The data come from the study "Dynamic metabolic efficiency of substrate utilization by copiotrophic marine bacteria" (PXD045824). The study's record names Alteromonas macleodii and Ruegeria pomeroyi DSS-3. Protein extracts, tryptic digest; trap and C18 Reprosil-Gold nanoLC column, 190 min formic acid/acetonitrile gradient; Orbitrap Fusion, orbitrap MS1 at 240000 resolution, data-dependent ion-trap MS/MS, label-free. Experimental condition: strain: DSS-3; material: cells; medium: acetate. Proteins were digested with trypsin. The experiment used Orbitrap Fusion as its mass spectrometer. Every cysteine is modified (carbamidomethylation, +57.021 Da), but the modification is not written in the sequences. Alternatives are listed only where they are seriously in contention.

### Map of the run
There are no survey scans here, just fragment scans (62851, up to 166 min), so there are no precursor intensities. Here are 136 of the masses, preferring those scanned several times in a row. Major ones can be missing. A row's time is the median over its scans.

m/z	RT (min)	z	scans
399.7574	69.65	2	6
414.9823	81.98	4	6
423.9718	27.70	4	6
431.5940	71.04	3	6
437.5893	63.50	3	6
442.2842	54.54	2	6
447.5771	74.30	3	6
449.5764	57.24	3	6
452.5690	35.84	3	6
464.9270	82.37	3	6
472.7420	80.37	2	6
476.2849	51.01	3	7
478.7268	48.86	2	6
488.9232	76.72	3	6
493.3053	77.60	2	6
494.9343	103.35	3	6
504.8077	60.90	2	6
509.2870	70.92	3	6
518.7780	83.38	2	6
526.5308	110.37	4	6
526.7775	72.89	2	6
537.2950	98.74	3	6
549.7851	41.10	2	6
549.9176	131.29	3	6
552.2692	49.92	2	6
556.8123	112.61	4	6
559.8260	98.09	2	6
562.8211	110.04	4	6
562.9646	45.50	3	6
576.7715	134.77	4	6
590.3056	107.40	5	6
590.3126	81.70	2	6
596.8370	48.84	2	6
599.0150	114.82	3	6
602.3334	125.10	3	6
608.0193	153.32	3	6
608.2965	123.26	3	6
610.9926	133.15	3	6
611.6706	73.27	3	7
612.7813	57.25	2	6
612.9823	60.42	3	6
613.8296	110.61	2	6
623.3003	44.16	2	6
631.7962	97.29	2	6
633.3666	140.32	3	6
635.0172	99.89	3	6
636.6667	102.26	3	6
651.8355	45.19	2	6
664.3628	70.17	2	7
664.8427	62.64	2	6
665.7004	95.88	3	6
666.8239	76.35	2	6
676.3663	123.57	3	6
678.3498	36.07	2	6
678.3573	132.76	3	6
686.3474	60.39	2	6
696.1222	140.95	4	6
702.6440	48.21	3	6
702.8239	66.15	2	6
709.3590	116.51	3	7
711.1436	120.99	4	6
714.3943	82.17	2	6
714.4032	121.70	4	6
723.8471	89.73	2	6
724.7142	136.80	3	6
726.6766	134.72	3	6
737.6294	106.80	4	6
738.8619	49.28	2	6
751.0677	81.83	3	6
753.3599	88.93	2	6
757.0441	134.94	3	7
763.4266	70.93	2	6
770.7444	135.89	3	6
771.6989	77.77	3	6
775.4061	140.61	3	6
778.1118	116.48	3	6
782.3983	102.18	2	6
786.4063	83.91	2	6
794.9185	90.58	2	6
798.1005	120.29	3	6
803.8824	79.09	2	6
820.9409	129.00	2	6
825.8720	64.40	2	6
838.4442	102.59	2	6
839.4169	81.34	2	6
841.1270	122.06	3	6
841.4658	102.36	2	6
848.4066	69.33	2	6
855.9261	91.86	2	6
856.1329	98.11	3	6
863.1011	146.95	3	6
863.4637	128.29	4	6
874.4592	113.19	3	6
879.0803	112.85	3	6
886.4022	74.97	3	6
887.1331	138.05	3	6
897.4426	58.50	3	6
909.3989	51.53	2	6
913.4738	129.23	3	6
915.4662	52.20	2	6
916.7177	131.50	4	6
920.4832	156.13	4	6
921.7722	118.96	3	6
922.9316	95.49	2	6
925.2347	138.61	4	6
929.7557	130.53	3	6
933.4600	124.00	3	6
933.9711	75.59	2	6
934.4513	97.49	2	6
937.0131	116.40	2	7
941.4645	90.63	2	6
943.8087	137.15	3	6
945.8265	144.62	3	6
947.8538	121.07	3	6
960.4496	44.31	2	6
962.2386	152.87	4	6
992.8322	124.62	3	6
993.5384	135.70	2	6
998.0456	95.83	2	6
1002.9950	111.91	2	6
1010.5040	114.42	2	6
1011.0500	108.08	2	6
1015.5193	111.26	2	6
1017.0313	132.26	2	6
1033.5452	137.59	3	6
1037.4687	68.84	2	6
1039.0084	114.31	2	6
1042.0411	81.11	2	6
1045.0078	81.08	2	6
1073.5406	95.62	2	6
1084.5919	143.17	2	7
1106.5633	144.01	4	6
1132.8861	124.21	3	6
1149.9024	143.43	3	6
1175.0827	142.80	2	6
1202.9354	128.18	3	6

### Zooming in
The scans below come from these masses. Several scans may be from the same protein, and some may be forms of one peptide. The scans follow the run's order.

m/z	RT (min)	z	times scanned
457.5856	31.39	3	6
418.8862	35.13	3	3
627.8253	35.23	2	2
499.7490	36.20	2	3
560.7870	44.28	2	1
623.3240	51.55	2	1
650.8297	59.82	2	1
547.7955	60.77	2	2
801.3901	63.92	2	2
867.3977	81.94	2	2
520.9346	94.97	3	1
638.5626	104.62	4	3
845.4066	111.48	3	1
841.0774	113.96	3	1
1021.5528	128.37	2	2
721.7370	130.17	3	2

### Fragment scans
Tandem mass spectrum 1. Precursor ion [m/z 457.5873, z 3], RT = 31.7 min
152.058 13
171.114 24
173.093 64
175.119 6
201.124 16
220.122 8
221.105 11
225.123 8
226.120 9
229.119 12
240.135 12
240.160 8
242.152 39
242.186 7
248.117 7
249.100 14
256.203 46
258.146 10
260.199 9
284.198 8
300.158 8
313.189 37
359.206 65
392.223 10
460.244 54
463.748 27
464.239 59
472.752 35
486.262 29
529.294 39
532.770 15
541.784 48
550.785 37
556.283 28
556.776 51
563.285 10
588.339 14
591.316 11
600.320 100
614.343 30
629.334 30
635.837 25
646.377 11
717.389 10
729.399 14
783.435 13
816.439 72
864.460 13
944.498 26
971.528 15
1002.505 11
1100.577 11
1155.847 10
Fragment ions: none
Peptide call: unassigned

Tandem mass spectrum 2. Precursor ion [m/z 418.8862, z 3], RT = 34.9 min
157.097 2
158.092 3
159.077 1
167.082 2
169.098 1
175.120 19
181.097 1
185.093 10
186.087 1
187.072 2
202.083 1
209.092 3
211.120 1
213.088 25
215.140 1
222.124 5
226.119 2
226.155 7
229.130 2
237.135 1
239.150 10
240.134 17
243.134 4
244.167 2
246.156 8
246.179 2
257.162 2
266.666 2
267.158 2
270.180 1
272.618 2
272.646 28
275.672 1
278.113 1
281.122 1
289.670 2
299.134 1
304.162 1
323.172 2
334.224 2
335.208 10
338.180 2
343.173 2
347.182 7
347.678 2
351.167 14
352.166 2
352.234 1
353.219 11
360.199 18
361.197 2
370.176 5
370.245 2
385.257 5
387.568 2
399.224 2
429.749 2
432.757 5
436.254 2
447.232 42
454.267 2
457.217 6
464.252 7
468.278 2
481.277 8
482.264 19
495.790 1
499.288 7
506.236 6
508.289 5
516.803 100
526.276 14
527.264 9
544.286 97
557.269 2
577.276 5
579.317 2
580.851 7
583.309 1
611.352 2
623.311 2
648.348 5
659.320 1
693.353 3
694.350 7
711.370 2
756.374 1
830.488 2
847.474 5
Fragment ions: 175.120 y1, 246.156 y2, 360.199 y3, 447.232 y4, 544.286 y5, 272.646 y5(2+), 659.320 y6, 756.374 y7, 257.162 b2, 370.245 b3, 499.288 b4, 711.370 b6, 158.092 y1-17, 229.130 y2-17, 343.173 y3-17, 526.276 y5-18, 527.264 y5-17, 370.176 y7-17(2+), 239.150 b2-18, 240.134 b2-17, 352.234 b3-18, 353.219 b3-17, 481.277 b4-18, 482.264 b4-17, 579.317 b5-17, 289.670 b5-18(2+), 693.353 b6-18, 694.350 b6-17, 347.182 b6-18(2+), 347.678 b6-17(2+), 157.097 int PS-28, 167.082 int PS-18, 185.093 int PS, 186.087 int NA, 202.083 int SN, 213.088 int PD, 215.140 int IE-28, 243.134 int IE, 299.134 int PSN
Peptide call: QKIEPDPSNAR (confidence 0.99)

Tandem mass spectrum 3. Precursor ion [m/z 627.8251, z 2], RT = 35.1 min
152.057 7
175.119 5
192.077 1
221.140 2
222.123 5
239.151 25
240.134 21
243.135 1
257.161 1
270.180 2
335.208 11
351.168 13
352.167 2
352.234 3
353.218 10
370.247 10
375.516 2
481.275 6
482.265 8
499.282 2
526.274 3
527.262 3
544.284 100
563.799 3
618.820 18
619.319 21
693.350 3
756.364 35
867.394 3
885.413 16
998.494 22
The same neutral mass as scan 2, at another charge and at about the same time. The peaks in common include that scan's b2, b3, b4, y1, y5 and y7.
Fragment ions: 175.119 y1, 544.284 y5, 756.364 y7, 885.413 y8, 998.494 y9, 563.799 y10(2+), 257.161 b2, 370.247 b3, 499.282 b4, 526.274 y5-18, 527.262 y5-17, 867.394 y8-18, 239.151 b2-18, 240.134 b2-17, 352.234 b3-18, 353.218 b3-17, 481.275 b4-18, 482.265 b4-17, 693.350 b6-18, 618.820 parent-18(2+), 619.319 parent-17(2+), 243.135 int IE
Peptide call: QKIEPDPSNAR (confidence 0.99)

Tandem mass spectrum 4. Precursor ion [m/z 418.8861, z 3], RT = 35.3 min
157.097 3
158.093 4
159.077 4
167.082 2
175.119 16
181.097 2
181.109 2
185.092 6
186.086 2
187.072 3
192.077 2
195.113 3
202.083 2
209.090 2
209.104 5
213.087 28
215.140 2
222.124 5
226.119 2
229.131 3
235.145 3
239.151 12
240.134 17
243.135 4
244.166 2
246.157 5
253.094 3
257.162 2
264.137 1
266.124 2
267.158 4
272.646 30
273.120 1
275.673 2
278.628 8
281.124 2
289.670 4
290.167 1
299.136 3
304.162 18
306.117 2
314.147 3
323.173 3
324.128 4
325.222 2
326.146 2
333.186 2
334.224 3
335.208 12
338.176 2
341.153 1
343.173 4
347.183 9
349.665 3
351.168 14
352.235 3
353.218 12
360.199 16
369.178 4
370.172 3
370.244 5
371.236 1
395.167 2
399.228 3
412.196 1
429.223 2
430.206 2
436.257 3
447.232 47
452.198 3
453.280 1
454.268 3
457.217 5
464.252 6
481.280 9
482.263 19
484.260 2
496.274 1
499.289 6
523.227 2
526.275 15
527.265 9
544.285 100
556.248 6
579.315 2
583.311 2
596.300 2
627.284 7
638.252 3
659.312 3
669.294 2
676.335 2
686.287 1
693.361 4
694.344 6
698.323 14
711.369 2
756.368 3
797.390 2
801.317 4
The same precursor as scan 2 and at about the same time. The peaks in common include scan 2's y1, y2, y3, y4, y5, y5(2+), y6 and y7.
Fragment ions: 175.119 y1, 246.157 y2, 360.199 y3, 447.232 y4, 544.285 y5, 272.646 y5(2+), 659.312 y6, 756.368 y7, 257.162 b2, 370.244 b3, 499.289 b4, 711.369 b6, 158.093 y1-17, 229.131 y2-17, 343.173 y3-17, 429.223 y4-18, 430.206 y4-17, 526.275 y5-18, 370.172 y7-17(2+), 239.151 b2-18, 240.134 b2-17, 352.235 b3-18, 353.218 b3-17, 481.280 b4-18, 482.263 b4-17, 579.315 b5-17, 289.670 b5-18(2+), 693.361 b6-18, 694.344 b6-17, 347.183 b6-18(2+), 157.097 int PS-28, 167.082 int PS-18, 185.092 int PS, 186.086 int NA, 202.083 int SN, 213.087 int PD, 215.140 int IE-28, 243.135 int IE, 273.120 int SNA, 281.124 int PSN-18, 299.136 int PSN
Peptide call: QKIEPDPSNAR (confidence 0.99)
Apparently also in the isolation window: ADAHQGEYVAAHDER [z=4] - 187.072 b2, 304.162 y2, 395.167 b4, 523.227 b5, 556.248 y4, 627.284 y5, 698.323 y6, 797.390 y7

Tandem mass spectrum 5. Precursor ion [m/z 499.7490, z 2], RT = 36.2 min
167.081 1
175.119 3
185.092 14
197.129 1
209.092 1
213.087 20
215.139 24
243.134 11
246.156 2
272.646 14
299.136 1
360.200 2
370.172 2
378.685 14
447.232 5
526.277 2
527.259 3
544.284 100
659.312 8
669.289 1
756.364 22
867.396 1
Against scan 3, the neutral mass is about 256.15 Da lighter. The peaks in common include scan 3's y1, y5 and y7. Moved by the same mass: scan 3's b4 to 243.134 (b2 here).
Fragment ions: 175.119 y1, 246.156 y2, 360.200 y3, 447.232 y4, 544.284 y5, 272.646 y5(2+), 659.312 y6, 756.364 y7, 378.685 y7(2+), 243.134 b2, 526.277 y5-18, 527.259 y5-17, 370.172 y7-17(2+), 867.396 y8-18, 215.139 a2, 167.081 int PS-18, 185.092 int PS, 213.087 int PD, 299.136 int PSN
Peptide call: IEPDPSNAR (confidence 0.99)

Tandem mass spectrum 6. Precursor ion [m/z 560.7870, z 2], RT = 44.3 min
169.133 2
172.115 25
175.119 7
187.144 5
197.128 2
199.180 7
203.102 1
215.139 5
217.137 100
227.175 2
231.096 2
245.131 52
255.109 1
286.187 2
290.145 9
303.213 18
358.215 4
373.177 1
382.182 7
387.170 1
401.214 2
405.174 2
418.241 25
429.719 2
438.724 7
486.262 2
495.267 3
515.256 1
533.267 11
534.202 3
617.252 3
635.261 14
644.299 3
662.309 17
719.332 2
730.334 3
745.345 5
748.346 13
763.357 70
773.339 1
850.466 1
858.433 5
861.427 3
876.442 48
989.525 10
Fragment ions: 303.213 y2, 418.241 y3, 533.267 y4, 662.309 y5, 763.357 y6, 382.182 y6(2+), 876.442 y7, 438.724 y7(2+), 989.525 y8, 495.267 y8(2+), 245.131 b2, 358.215 b3, 286.187 y2-17, 401.214 y3-17, 515.256 y4-18, 644.299 y5-18, 745.345 y6-18, 373.177 y6-18(2+), 858.433 y7-18, 429.719 y7-18(2+), 486.262 y8-18(2+), 217.137 a2, 187.144 int IT-28, 197.128 int IT-18, 199.180 int LI-28, 203.102 int TE-28, 215.139 int IT, 227.175 int LI, 231.096 int TE
Peptide call: MLITEDDRK (confidence 0.99)

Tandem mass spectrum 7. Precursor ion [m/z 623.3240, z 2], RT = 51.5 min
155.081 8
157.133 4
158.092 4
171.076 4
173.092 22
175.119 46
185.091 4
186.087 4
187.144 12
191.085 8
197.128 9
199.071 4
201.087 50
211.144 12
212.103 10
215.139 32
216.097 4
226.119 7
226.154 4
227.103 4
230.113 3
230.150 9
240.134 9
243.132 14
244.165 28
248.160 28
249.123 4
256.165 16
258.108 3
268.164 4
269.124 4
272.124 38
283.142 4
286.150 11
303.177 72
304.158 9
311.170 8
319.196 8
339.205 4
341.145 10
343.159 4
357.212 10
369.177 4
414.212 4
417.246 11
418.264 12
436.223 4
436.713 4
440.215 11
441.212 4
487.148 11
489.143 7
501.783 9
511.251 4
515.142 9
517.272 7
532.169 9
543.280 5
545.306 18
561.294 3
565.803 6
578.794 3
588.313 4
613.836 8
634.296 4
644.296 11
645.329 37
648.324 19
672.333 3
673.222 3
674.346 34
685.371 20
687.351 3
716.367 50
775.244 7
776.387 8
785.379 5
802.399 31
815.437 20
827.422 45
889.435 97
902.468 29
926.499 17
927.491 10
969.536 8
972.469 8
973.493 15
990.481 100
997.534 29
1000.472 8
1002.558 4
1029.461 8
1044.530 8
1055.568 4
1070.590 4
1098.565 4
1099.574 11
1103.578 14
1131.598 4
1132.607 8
Fragment ions: 175.119 y1, 304.158 y2, 417.246 y3, 545.306 y4, 674.346 y5, 802.399 y6, 889.435 y7, 990.481 y8, 1103.578 y9, 256.165 b3, 357.212 b4, 158.092 y1-17, 286.150 y2-18, 785.379 y6-17, 436.713 y7-17(2+), 972.469 y8-18, 543.280 y9-18(2+), 578.794 y10-18(2+), 339.205 b4-18
Peptide call: AALTSQEQLER (confidence 0.99)
Apparently also in the isolation window: AEAASVAGAVDQR [z=2] - 201.087 b2, 272.124 b3, 303.177 y2, 343.159 b4, 517.272 y4, 588.313 y5, 645.329 y6, 716.367 y7, 815.437 y8, 827.422 b10, 902.468 y9

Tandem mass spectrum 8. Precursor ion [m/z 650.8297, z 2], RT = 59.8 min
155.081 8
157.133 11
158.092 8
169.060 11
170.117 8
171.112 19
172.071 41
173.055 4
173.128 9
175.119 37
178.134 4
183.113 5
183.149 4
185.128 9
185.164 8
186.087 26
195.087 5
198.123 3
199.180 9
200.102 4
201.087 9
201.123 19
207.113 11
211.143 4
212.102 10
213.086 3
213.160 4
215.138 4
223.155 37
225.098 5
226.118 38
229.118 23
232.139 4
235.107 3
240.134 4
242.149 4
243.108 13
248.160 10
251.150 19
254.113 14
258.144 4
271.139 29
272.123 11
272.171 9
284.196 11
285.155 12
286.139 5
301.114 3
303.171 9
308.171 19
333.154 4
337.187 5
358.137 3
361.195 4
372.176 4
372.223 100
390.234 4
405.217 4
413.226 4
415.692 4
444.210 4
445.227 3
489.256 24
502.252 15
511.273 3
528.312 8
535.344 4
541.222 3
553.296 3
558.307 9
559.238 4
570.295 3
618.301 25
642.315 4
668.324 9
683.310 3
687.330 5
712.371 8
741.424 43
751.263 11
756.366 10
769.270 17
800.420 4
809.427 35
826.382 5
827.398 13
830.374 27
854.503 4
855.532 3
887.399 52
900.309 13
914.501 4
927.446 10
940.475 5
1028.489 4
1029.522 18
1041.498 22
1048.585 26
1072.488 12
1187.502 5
Fragment ions: 372.223 y3, 528.312 y5, 1029.522 y10, 172.071 b2, 271.139 b3, 258.144 y2-17, 254.113 b3-17
Peptide call: NGVDSADLGVPQK at M+1 (confidence 0.30)

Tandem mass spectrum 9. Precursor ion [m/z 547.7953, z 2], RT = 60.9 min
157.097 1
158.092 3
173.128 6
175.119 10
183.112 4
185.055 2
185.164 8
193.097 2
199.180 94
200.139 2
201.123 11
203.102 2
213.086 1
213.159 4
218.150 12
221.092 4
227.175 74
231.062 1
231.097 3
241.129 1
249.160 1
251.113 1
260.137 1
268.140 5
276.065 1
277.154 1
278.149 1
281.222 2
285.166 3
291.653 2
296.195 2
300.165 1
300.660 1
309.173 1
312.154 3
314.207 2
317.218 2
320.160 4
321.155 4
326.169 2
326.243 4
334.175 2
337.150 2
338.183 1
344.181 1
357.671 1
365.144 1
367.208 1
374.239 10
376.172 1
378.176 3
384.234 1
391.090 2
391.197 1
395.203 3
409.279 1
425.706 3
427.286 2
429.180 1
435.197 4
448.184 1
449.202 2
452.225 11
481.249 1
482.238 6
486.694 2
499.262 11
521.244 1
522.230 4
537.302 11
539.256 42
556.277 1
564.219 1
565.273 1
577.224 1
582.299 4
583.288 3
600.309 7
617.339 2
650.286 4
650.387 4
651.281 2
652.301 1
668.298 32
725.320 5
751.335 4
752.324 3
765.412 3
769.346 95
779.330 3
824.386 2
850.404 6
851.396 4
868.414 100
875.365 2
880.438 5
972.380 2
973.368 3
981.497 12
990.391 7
Fragment ions: 175.119 y1, 338.183 y2, 395.203 y3, 452.225 y4, 539.256 y5, 668.298 y6, 769.346 y7, 868.414 y8, 981.497 y9, 227.175 b2, 326.243 b3, 427.286 b4, 158.092 y1-17, 321.155 y2-17, 378.176 y3-17, 435.197 y4-17, 521.244 y5-18, 522.230 y5-17, 650.286 y6-18, 751.335 y7-18, 752.324 y7-17, 376.172 y7-18(2+), 850.404 y8-18, 425.706 y8-18(2+), 409.279 b4-18, 199.180 a2, 173.128 int VT-28, 183.112 int VT-18, 185.164 int LV-28, 193.097 int GY-28, 201.123 int VT, 203.102 int TE-28, 213.086 int TE-18, 213.159 int LV, 221.092 int GY, 231.097 int TE, 296.195 int LVT-18, 314.207 int LVT, 365.144 int SGGY
Peptide call: LLVTESGGYR (confidence 0.99)

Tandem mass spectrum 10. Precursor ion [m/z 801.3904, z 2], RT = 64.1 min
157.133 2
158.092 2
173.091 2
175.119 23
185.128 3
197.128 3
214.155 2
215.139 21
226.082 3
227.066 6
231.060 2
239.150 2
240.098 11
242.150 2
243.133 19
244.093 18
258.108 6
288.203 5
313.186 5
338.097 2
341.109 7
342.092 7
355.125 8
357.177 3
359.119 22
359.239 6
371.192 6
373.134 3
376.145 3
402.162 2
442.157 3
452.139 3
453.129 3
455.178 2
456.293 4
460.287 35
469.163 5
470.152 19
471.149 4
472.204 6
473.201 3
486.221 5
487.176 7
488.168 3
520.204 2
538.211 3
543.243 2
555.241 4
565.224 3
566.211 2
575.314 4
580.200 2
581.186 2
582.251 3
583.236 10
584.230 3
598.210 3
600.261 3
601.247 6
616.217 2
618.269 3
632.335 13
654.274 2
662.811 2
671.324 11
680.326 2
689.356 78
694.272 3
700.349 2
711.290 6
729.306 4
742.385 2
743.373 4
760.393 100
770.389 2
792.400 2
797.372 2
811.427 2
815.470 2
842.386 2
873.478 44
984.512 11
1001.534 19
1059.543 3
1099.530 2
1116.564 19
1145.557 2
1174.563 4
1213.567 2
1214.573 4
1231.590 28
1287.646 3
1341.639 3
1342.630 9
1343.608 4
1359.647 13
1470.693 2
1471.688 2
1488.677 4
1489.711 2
Fragment ions: 175.119 y1, 288.203 y2, 359.239 y3, 460.287 y4, 575.314 y5, 632.335 y6, 689.356 y7, 760.393 y8, 873.478 y9, 1001.534 y10, 1116.564 y11, 1231.590 y12, 1359.647 y13, 680.326 y13(2+), 1488.677 y14, 243.133 b2, 371.192 b3, 486.221 b4, 601.247 b5, 729.306 b6, 842.386 b7, 158.092 y1-17, 742.385 y8-18, 743.373 y8-17, 984.512 y10-17, 1099.530 y11-17, 1214.573 y12-17, 1341.639 y13-18, 1342.630 y13-17, 671.324 y13-18(2+), 583.236 b5-18, 711.290 b6-18, 215.139 a2, 173.091 int TA, 214.155 int QL-28, 231.060 int DD, 240.098 int EQ-18, 242.150 int QL, 244.093 int QD, 258.108 int EQ, 355.125 int EQD-18, 357.177 int DQL, 359.119 int QDD, 373.134 int EQD, 472.204 int DDQL, 487.176 int QDDQ
Peptide call: IEQDDQLAGGDTALR (confidence 0.99)
Apparently also in the isolation window: IAQIDDEGNEVLKR [z=2] - 185.128 b2, 313.186 b3, 815.470 y7, 1059.543 y9, 1174.563 y10, 1287.646 y11

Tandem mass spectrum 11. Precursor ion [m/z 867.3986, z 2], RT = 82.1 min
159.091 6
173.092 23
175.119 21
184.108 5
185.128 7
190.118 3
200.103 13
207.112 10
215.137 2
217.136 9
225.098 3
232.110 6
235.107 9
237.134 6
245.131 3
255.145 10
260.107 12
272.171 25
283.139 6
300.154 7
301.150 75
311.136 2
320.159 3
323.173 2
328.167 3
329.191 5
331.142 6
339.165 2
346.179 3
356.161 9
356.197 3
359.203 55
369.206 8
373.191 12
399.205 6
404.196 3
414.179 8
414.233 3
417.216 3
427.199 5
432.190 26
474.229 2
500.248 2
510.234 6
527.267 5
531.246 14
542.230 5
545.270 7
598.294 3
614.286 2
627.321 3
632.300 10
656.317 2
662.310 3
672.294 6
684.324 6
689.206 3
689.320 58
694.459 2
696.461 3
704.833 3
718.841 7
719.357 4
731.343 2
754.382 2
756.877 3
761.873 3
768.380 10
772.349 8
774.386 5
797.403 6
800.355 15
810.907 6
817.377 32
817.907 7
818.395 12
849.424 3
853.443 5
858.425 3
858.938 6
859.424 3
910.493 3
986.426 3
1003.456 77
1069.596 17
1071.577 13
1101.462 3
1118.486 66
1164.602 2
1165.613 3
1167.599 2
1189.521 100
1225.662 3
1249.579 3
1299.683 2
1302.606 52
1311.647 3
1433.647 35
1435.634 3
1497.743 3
Fragment ions: 175.119 y1, 272.171 y2, 359.203 y3, 474.229 y4, 531.246 y5, 632.300 y6, 689.320 y7, 817.377 y8, 1003.456 y9, 1118.486 y10, 1189.521 y11, 1302.606 y12, 1433.647 y13, 173.092 b2, 301.150 b3, 432.190 b4, 545.270 b5, 731.343 b7, 255.145 y2-17, 614.286 y6-18, 672.294 y7-17, 800.355 y8-17, 986.426 y9-17, 1101.462 y10-17, 772.349 y14-18(2+), 283.139 b3-18, 414.179 b4-18, 527.267 b5-18, 404.196 a4, 185.128 int LA, 200.103 int AQ, 217.136 int ML-28, 232.110 int QM-28, 245.131 int ML, 260.107 int QM, 300.154 int LAD, 331.142 int AQM, 373.191 int QML, 159.091 W immonium
Peptide call: TAQMLADWQGTGDSPR (confidence 0.99)

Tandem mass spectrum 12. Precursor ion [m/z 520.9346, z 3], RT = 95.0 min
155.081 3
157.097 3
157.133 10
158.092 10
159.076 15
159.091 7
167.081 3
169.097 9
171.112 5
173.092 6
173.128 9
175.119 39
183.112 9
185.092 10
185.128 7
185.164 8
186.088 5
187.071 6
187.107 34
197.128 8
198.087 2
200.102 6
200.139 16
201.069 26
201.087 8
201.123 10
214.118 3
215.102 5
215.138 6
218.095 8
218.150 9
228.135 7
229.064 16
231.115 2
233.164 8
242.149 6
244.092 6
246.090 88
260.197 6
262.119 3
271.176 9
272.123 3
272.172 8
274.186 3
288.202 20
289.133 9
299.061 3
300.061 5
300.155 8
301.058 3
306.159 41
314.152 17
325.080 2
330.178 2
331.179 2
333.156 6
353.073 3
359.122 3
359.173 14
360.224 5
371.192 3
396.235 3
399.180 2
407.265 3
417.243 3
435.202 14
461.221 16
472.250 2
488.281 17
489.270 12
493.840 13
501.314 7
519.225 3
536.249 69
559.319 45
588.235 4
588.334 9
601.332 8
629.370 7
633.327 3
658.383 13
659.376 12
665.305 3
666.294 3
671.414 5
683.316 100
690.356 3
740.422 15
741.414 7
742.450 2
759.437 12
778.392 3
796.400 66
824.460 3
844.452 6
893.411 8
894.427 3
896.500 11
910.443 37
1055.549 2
Fragment ions: 175.119 y1, 288.202 y2, 417.243 y3, 488.281 y4, 559.319 y5, 658.383 y6, 759.437 y7, 159.076 b2, 158.092 y1-17, 271.176 y2-17, 741.414 y7-18
Peptide call: SAANEDLTTVAAELR (confidence 0.99)
Apparently also in the isolation window: MNLFTEMR [z=2] - 246.090 b2, 306.159 y2, 359.173 b3, 435.202 y3, 536.249 y4, 683.316 y5, 796.400 y6, 910.443 y7

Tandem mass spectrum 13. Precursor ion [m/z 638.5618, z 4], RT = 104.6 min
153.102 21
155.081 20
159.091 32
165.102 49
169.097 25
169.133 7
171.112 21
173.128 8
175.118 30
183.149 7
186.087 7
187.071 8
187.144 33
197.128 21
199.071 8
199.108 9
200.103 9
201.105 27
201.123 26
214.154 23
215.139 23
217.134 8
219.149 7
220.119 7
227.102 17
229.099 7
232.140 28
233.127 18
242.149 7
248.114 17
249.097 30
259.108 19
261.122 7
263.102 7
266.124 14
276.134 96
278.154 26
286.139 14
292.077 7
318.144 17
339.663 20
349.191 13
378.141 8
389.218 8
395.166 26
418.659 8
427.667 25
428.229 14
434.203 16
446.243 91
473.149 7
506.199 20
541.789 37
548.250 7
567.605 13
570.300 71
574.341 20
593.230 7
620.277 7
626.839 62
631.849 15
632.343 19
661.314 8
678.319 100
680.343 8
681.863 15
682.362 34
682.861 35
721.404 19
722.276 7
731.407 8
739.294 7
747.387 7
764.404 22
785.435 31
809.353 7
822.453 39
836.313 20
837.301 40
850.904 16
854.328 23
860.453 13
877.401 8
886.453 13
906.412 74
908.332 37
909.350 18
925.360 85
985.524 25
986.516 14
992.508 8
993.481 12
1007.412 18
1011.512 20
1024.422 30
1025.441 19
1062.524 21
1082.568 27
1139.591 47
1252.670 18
Fragment ions: 278.154 y2, 349.191 y3, 446.243 y4, 574.341 y5, 721.404 y6, 822.453 y7, 985.524 y8, 1082.568 y9, 541.789 y9(2+), 1139.591 y10, 570.300 y10(2+), 1252.670 y11, 626.839 y11(2+), 764.404 y13(2+), 266.124 b2, 395.166 b3, 739.294 b6, 854.328 b7, 427.667 b7(2+), 925.360 b8, 1024.422 b9, 261.122 y2-17, 428.229 y4-18, 681.863 y12-18(2+), 682.362 y12-17(2+), 248.114 b2-18, 249.097 b2-17, 378.141 b3-17, 506.199 b4-17, 593.230 b5-17, 722.276 b6-17, 836.313 b7-18, 837.301 b7-17, 418.659 b7-18(2+), 908.332 b8-17, 1007.412 b9-17, 155.081 int GP, 169.097 int PA, 171.112 int AV, 187.071 int DA, 214.154 int QL-28, 242.149 int QL, 276.134 int FQ, 286.139 int DAV, 318.144 int GPY, 389.218 int FQL, 682.861 y12-17(2+) M+1
Peptide call: QHEQSEDAVFQLGPYTFKPAMK (confidence 0.99)

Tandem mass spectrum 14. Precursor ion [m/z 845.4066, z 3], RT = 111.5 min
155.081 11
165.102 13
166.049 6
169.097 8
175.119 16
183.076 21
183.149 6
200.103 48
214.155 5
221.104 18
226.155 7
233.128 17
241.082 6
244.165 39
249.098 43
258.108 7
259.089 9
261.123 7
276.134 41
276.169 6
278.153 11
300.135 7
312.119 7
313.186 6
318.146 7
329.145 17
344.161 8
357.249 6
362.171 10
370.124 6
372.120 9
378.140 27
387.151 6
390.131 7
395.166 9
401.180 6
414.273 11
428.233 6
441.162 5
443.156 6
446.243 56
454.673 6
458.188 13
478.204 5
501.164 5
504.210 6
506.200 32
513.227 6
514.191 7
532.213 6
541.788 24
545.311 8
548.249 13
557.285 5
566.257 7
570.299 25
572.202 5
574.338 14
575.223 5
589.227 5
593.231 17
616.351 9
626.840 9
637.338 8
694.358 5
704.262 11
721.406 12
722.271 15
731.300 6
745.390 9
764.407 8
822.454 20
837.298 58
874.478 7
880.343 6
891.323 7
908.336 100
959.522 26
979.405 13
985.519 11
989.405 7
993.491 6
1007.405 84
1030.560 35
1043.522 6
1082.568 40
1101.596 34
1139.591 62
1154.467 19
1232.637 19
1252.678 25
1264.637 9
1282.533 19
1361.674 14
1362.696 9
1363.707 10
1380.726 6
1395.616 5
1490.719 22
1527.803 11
Relative to scan 13, this peptide measures about 17.02 Da lighter. Shared peaks include scan 13's y8, y9, y9(2+), y10, y10(2+), y11, y11(2+) and y13(2+). Shifted by that mass: scan 13's b2 to 249.098, b3 to 378.140, b6 to 722.271, b7 to 837.298, b8 to 908.336.
Fragment ions: 278.153 y2, 446.243 y4, 574.338 y5, 721.406 y6, 822.454 y7, 985.519 y8, 1082.568 y9, 541.788 y9(2+), 1139.591 y10, 570.299 y10(2+), 1252.678 y11, 626.840 y11(2+), 1380.726 y12, 1527.803 y13, 764.407 y13(2+), 249.098 b2, 378.140 b3, 506.200 b4, 593.231 b5, 722.271 b6, 837.298 b7, 908.336 b8, 454.673 b8(2+), 1007.405 b9, 504.210 b9(2+), 1154.467 b10, 1282.533 b11, 1395.616 b12, 428.233 y4-18, 1363.707 y12-17, 575.223 b5-18, 704.262 b6-18, 221.104 a2, 478.204 a4, 880.343 a8, 979.405 a9, 155.081 int GP, 169.097 int PA, 226.155 int KP, 233.128 int PY-28, 258.108 int EQ, 261.123 int PY, 276.134 int FQ, 276.169 int FK, 300.135 int PAM, 318.146 int GPY, 344.161 int PYT-18, 362.171 int PYT, 395.166 int HEQ, 637.338 int PYTFK
Peptide call: [-17.0265]-QHEQSEDAVFQLGPYTFKPAMK (confidence 0.99)

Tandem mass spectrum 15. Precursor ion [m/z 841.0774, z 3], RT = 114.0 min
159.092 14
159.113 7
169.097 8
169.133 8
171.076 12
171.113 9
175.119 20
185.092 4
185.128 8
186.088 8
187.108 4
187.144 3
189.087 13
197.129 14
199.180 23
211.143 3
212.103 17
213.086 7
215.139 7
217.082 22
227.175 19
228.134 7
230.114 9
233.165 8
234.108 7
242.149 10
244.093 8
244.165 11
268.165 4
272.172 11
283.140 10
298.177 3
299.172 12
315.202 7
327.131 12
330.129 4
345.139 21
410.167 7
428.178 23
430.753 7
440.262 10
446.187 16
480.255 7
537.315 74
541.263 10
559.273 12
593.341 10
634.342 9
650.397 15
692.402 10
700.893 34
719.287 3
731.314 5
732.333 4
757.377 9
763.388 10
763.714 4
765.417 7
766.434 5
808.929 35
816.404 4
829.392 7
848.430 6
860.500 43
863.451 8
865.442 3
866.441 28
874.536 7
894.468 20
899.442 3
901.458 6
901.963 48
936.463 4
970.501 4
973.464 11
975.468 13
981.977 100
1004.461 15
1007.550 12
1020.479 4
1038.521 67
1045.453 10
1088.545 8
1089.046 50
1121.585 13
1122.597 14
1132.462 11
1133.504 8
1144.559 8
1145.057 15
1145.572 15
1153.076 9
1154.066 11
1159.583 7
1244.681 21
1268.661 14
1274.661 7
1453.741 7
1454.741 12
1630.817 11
Fragment ions: 175.119 y1, 480.255 y4, 593.341 y5, 692.402 y6, 860.500 y8, 430.753 y8(2+), 1244.681 y11, 700.893 y12(2+), 808.929 y14(2+), 866.441 y15(2+), 901.963 y16(2+), 981.977 y17(2+), 1038.521 y18(2+), 1089.046 y19(2+), 1153.076 y20(2+), 217.082 b2, 345.139 b3, 446.187 b4, 559.273 b5, 973.464 y17-17(2+), 1144.559 y20-17(2+), 327.131 b3-18, 428.178 b4-18, 541.263 b5-18, 189.087 a2, 169.097 int PA, 171.113 int AV, 187.144 int TL-28, 197.129 int TL-18, 212.103 int QT-18, 215.139 int TL, 230.114 int QT, 244.093 int DQ, 268.165 int PAV, 159.092 W immonium, 1145.057 y20-17(2+) M+1
Peptide call: TDQTLCADTDRPTWPAVLTGFR (confidence 0.99)
Apparently also in the isolation window: ILGQFNLEDIPPAPR [z=2] - 227.175 b2, 272.172 y2, 440.262 y4, 537.315 y5, 650.397 y6, 894.468 y8, 1007.550 y9, 1268.661 y11, 1453.741 y13

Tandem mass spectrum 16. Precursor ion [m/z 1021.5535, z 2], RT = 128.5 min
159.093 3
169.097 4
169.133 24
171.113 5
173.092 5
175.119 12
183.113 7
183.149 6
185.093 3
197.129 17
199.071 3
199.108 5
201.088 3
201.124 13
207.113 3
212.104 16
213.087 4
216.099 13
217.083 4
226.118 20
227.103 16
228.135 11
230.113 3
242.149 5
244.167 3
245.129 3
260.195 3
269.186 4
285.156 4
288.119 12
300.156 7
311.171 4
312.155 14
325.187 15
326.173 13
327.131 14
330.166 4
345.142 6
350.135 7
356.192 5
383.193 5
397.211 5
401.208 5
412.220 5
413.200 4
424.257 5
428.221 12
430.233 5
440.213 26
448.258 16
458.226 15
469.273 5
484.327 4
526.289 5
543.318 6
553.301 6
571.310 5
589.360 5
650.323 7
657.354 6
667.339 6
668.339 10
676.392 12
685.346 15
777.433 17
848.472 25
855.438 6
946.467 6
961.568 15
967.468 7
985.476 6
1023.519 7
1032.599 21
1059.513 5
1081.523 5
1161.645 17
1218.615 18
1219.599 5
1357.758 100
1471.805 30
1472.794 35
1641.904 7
Fragment ions: 260.195 y2, 589.360 y5, 676.392 y6, 777.433 y7, 848.472 y8, 961.568 y9, 1032.599 y10, 1161.645 y11, 1357.758 y13, 1471.805 y14, 1641.904 y16, 201.124 b2, 330.166 b3, 401.208 b4, 458.226 b5, 571.310 b6, 685.346 b7, 183.113 b2-18, 312.155 b3-18, 383.193 b4-18, 440.213 b5-18, 553.301 b6-18, 667.339 b7-18, 430.233 a5, 543.318 a6, 657.354 a7, 169.133 int PV-28, 171.113 int GL, 173.092 int AT, 197.129 int PV, 199.071 int SE-18, 201.088 int EA, 212.104 int NP, 217.083 int SE, 228.135 int LN, 242.149 int AGL, 285.156 int GLN, 288.119 int SEA, 300.156 int VEA, 311.171 int NPV, 325.187 int LNP, 326.173 int PVE, 345.142 int SEAG, 356.192 int AGLN, 397.211 int PVEA, 424.257 int LNPV
Peptide call: LSEAGLNPVEALATSSELIK (confidence 0.99)

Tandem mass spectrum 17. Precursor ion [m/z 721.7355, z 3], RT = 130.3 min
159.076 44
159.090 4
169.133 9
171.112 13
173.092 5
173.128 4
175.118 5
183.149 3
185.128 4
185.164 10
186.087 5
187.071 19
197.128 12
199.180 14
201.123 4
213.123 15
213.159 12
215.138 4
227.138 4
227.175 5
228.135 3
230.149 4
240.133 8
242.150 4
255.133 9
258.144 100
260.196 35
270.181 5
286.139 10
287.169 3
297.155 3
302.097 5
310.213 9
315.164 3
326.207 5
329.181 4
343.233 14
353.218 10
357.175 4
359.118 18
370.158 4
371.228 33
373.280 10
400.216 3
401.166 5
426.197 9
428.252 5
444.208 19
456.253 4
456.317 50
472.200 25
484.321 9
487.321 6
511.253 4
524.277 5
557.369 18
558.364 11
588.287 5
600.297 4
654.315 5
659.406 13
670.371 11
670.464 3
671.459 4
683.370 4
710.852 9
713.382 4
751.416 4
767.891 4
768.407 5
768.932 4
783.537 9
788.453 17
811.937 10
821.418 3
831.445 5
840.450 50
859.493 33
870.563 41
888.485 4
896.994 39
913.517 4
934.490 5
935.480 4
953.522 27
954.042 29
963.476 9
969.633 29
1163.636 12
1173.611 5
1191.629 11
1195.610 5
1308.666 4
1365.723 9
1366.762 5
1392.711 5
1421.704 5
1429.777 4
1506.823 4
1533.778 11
Fragment ions: none
Peptide call: no peptide assigned
Part of the spectrum fits: DADGLVSLLTPVIK [z=2] - 187.071 b2, 260.196 y2, 302.097 b3, 359.118 b4, 456.317 y4, 557.369 y5, 783.537 y7, 870.563 y8, 969.633 y9

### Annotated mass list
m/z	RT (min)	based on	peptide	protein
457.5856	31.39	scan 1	no label	-
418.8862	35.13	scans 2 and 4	QKIEPDPSNAR	DNA-binding response regulator (Q5LMY6)
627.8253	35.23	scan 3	QKIEPDPSNAR	DNA-binding response regulator (Q5LMY6)
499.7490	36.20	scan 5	IEPDPSNAR	DNA-binding response regulator (Q5LMY6)
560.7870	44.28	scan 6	MLITEDDRK	DNA-binding response regulator (Q5LMY6)
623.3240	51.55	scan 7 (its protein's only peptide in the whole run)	AALTSQEQLER	Bacterial SH3 domain family protein (Q5LVH6) (rests on one peptide)
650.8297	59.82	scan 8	NGVDSADLGVPQK at M+1 (only a guess)	Adenylate/guanylate cyclase (Q5LVX3), if the peptide is right
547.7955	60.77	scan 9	LLVTESGGYR	DNA-binding response regulator (Q5LMY6)
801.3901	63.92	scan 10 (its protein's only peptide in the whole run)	IEQDDQLAGGDTALR	Lipoprotein (Q5LPB2) (rests on one peptide)
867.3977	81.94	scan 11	TAQMLADWQGTGDSPR	Transcription regulator, TetR family (Q5LS67)
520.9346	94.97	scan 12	SAANEDLTTVAAELR	Adenylate/guanylate cyclase (Q5LVX3)
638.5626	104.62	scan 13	QHEQSEDAVFQLGPYTFKPAMK	DNA-binding response regulator (Q5LMY6)
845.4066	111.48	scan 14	[-17.0265]-QHEQSEDAVFQLGPYTFKPAMK	DNA-binding response regulator (Q5LMY6)
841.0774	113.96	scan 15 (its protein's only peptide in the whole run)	TDQTLCADTDRPTWPAVLTGFR	Zinc-finger protein (Q5LPU1) (rests on one peptide)
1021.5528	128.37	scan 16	LSEAGLNPVEALATSSELIK	Adenylate/guanylate cyclase (Q5LVX3)
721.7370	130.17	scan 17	no label	-

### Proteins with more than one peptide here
- Scans 2, 3, 4, 5, 6, 9, 13 and 14: 5 peptides of DNA-binding response regulator (SPO3426, Q5LMY6). These scans cover residues 123-153 and 205-225 of its 228 residues.
- Scans 12 and 16: 2 peptides of Adenylate/guanylate cyclase (SPO0572, Q5LVX3). These scans cover residues 38-52 and 123-142 of its 571 residues. Scan 8 may belong here too.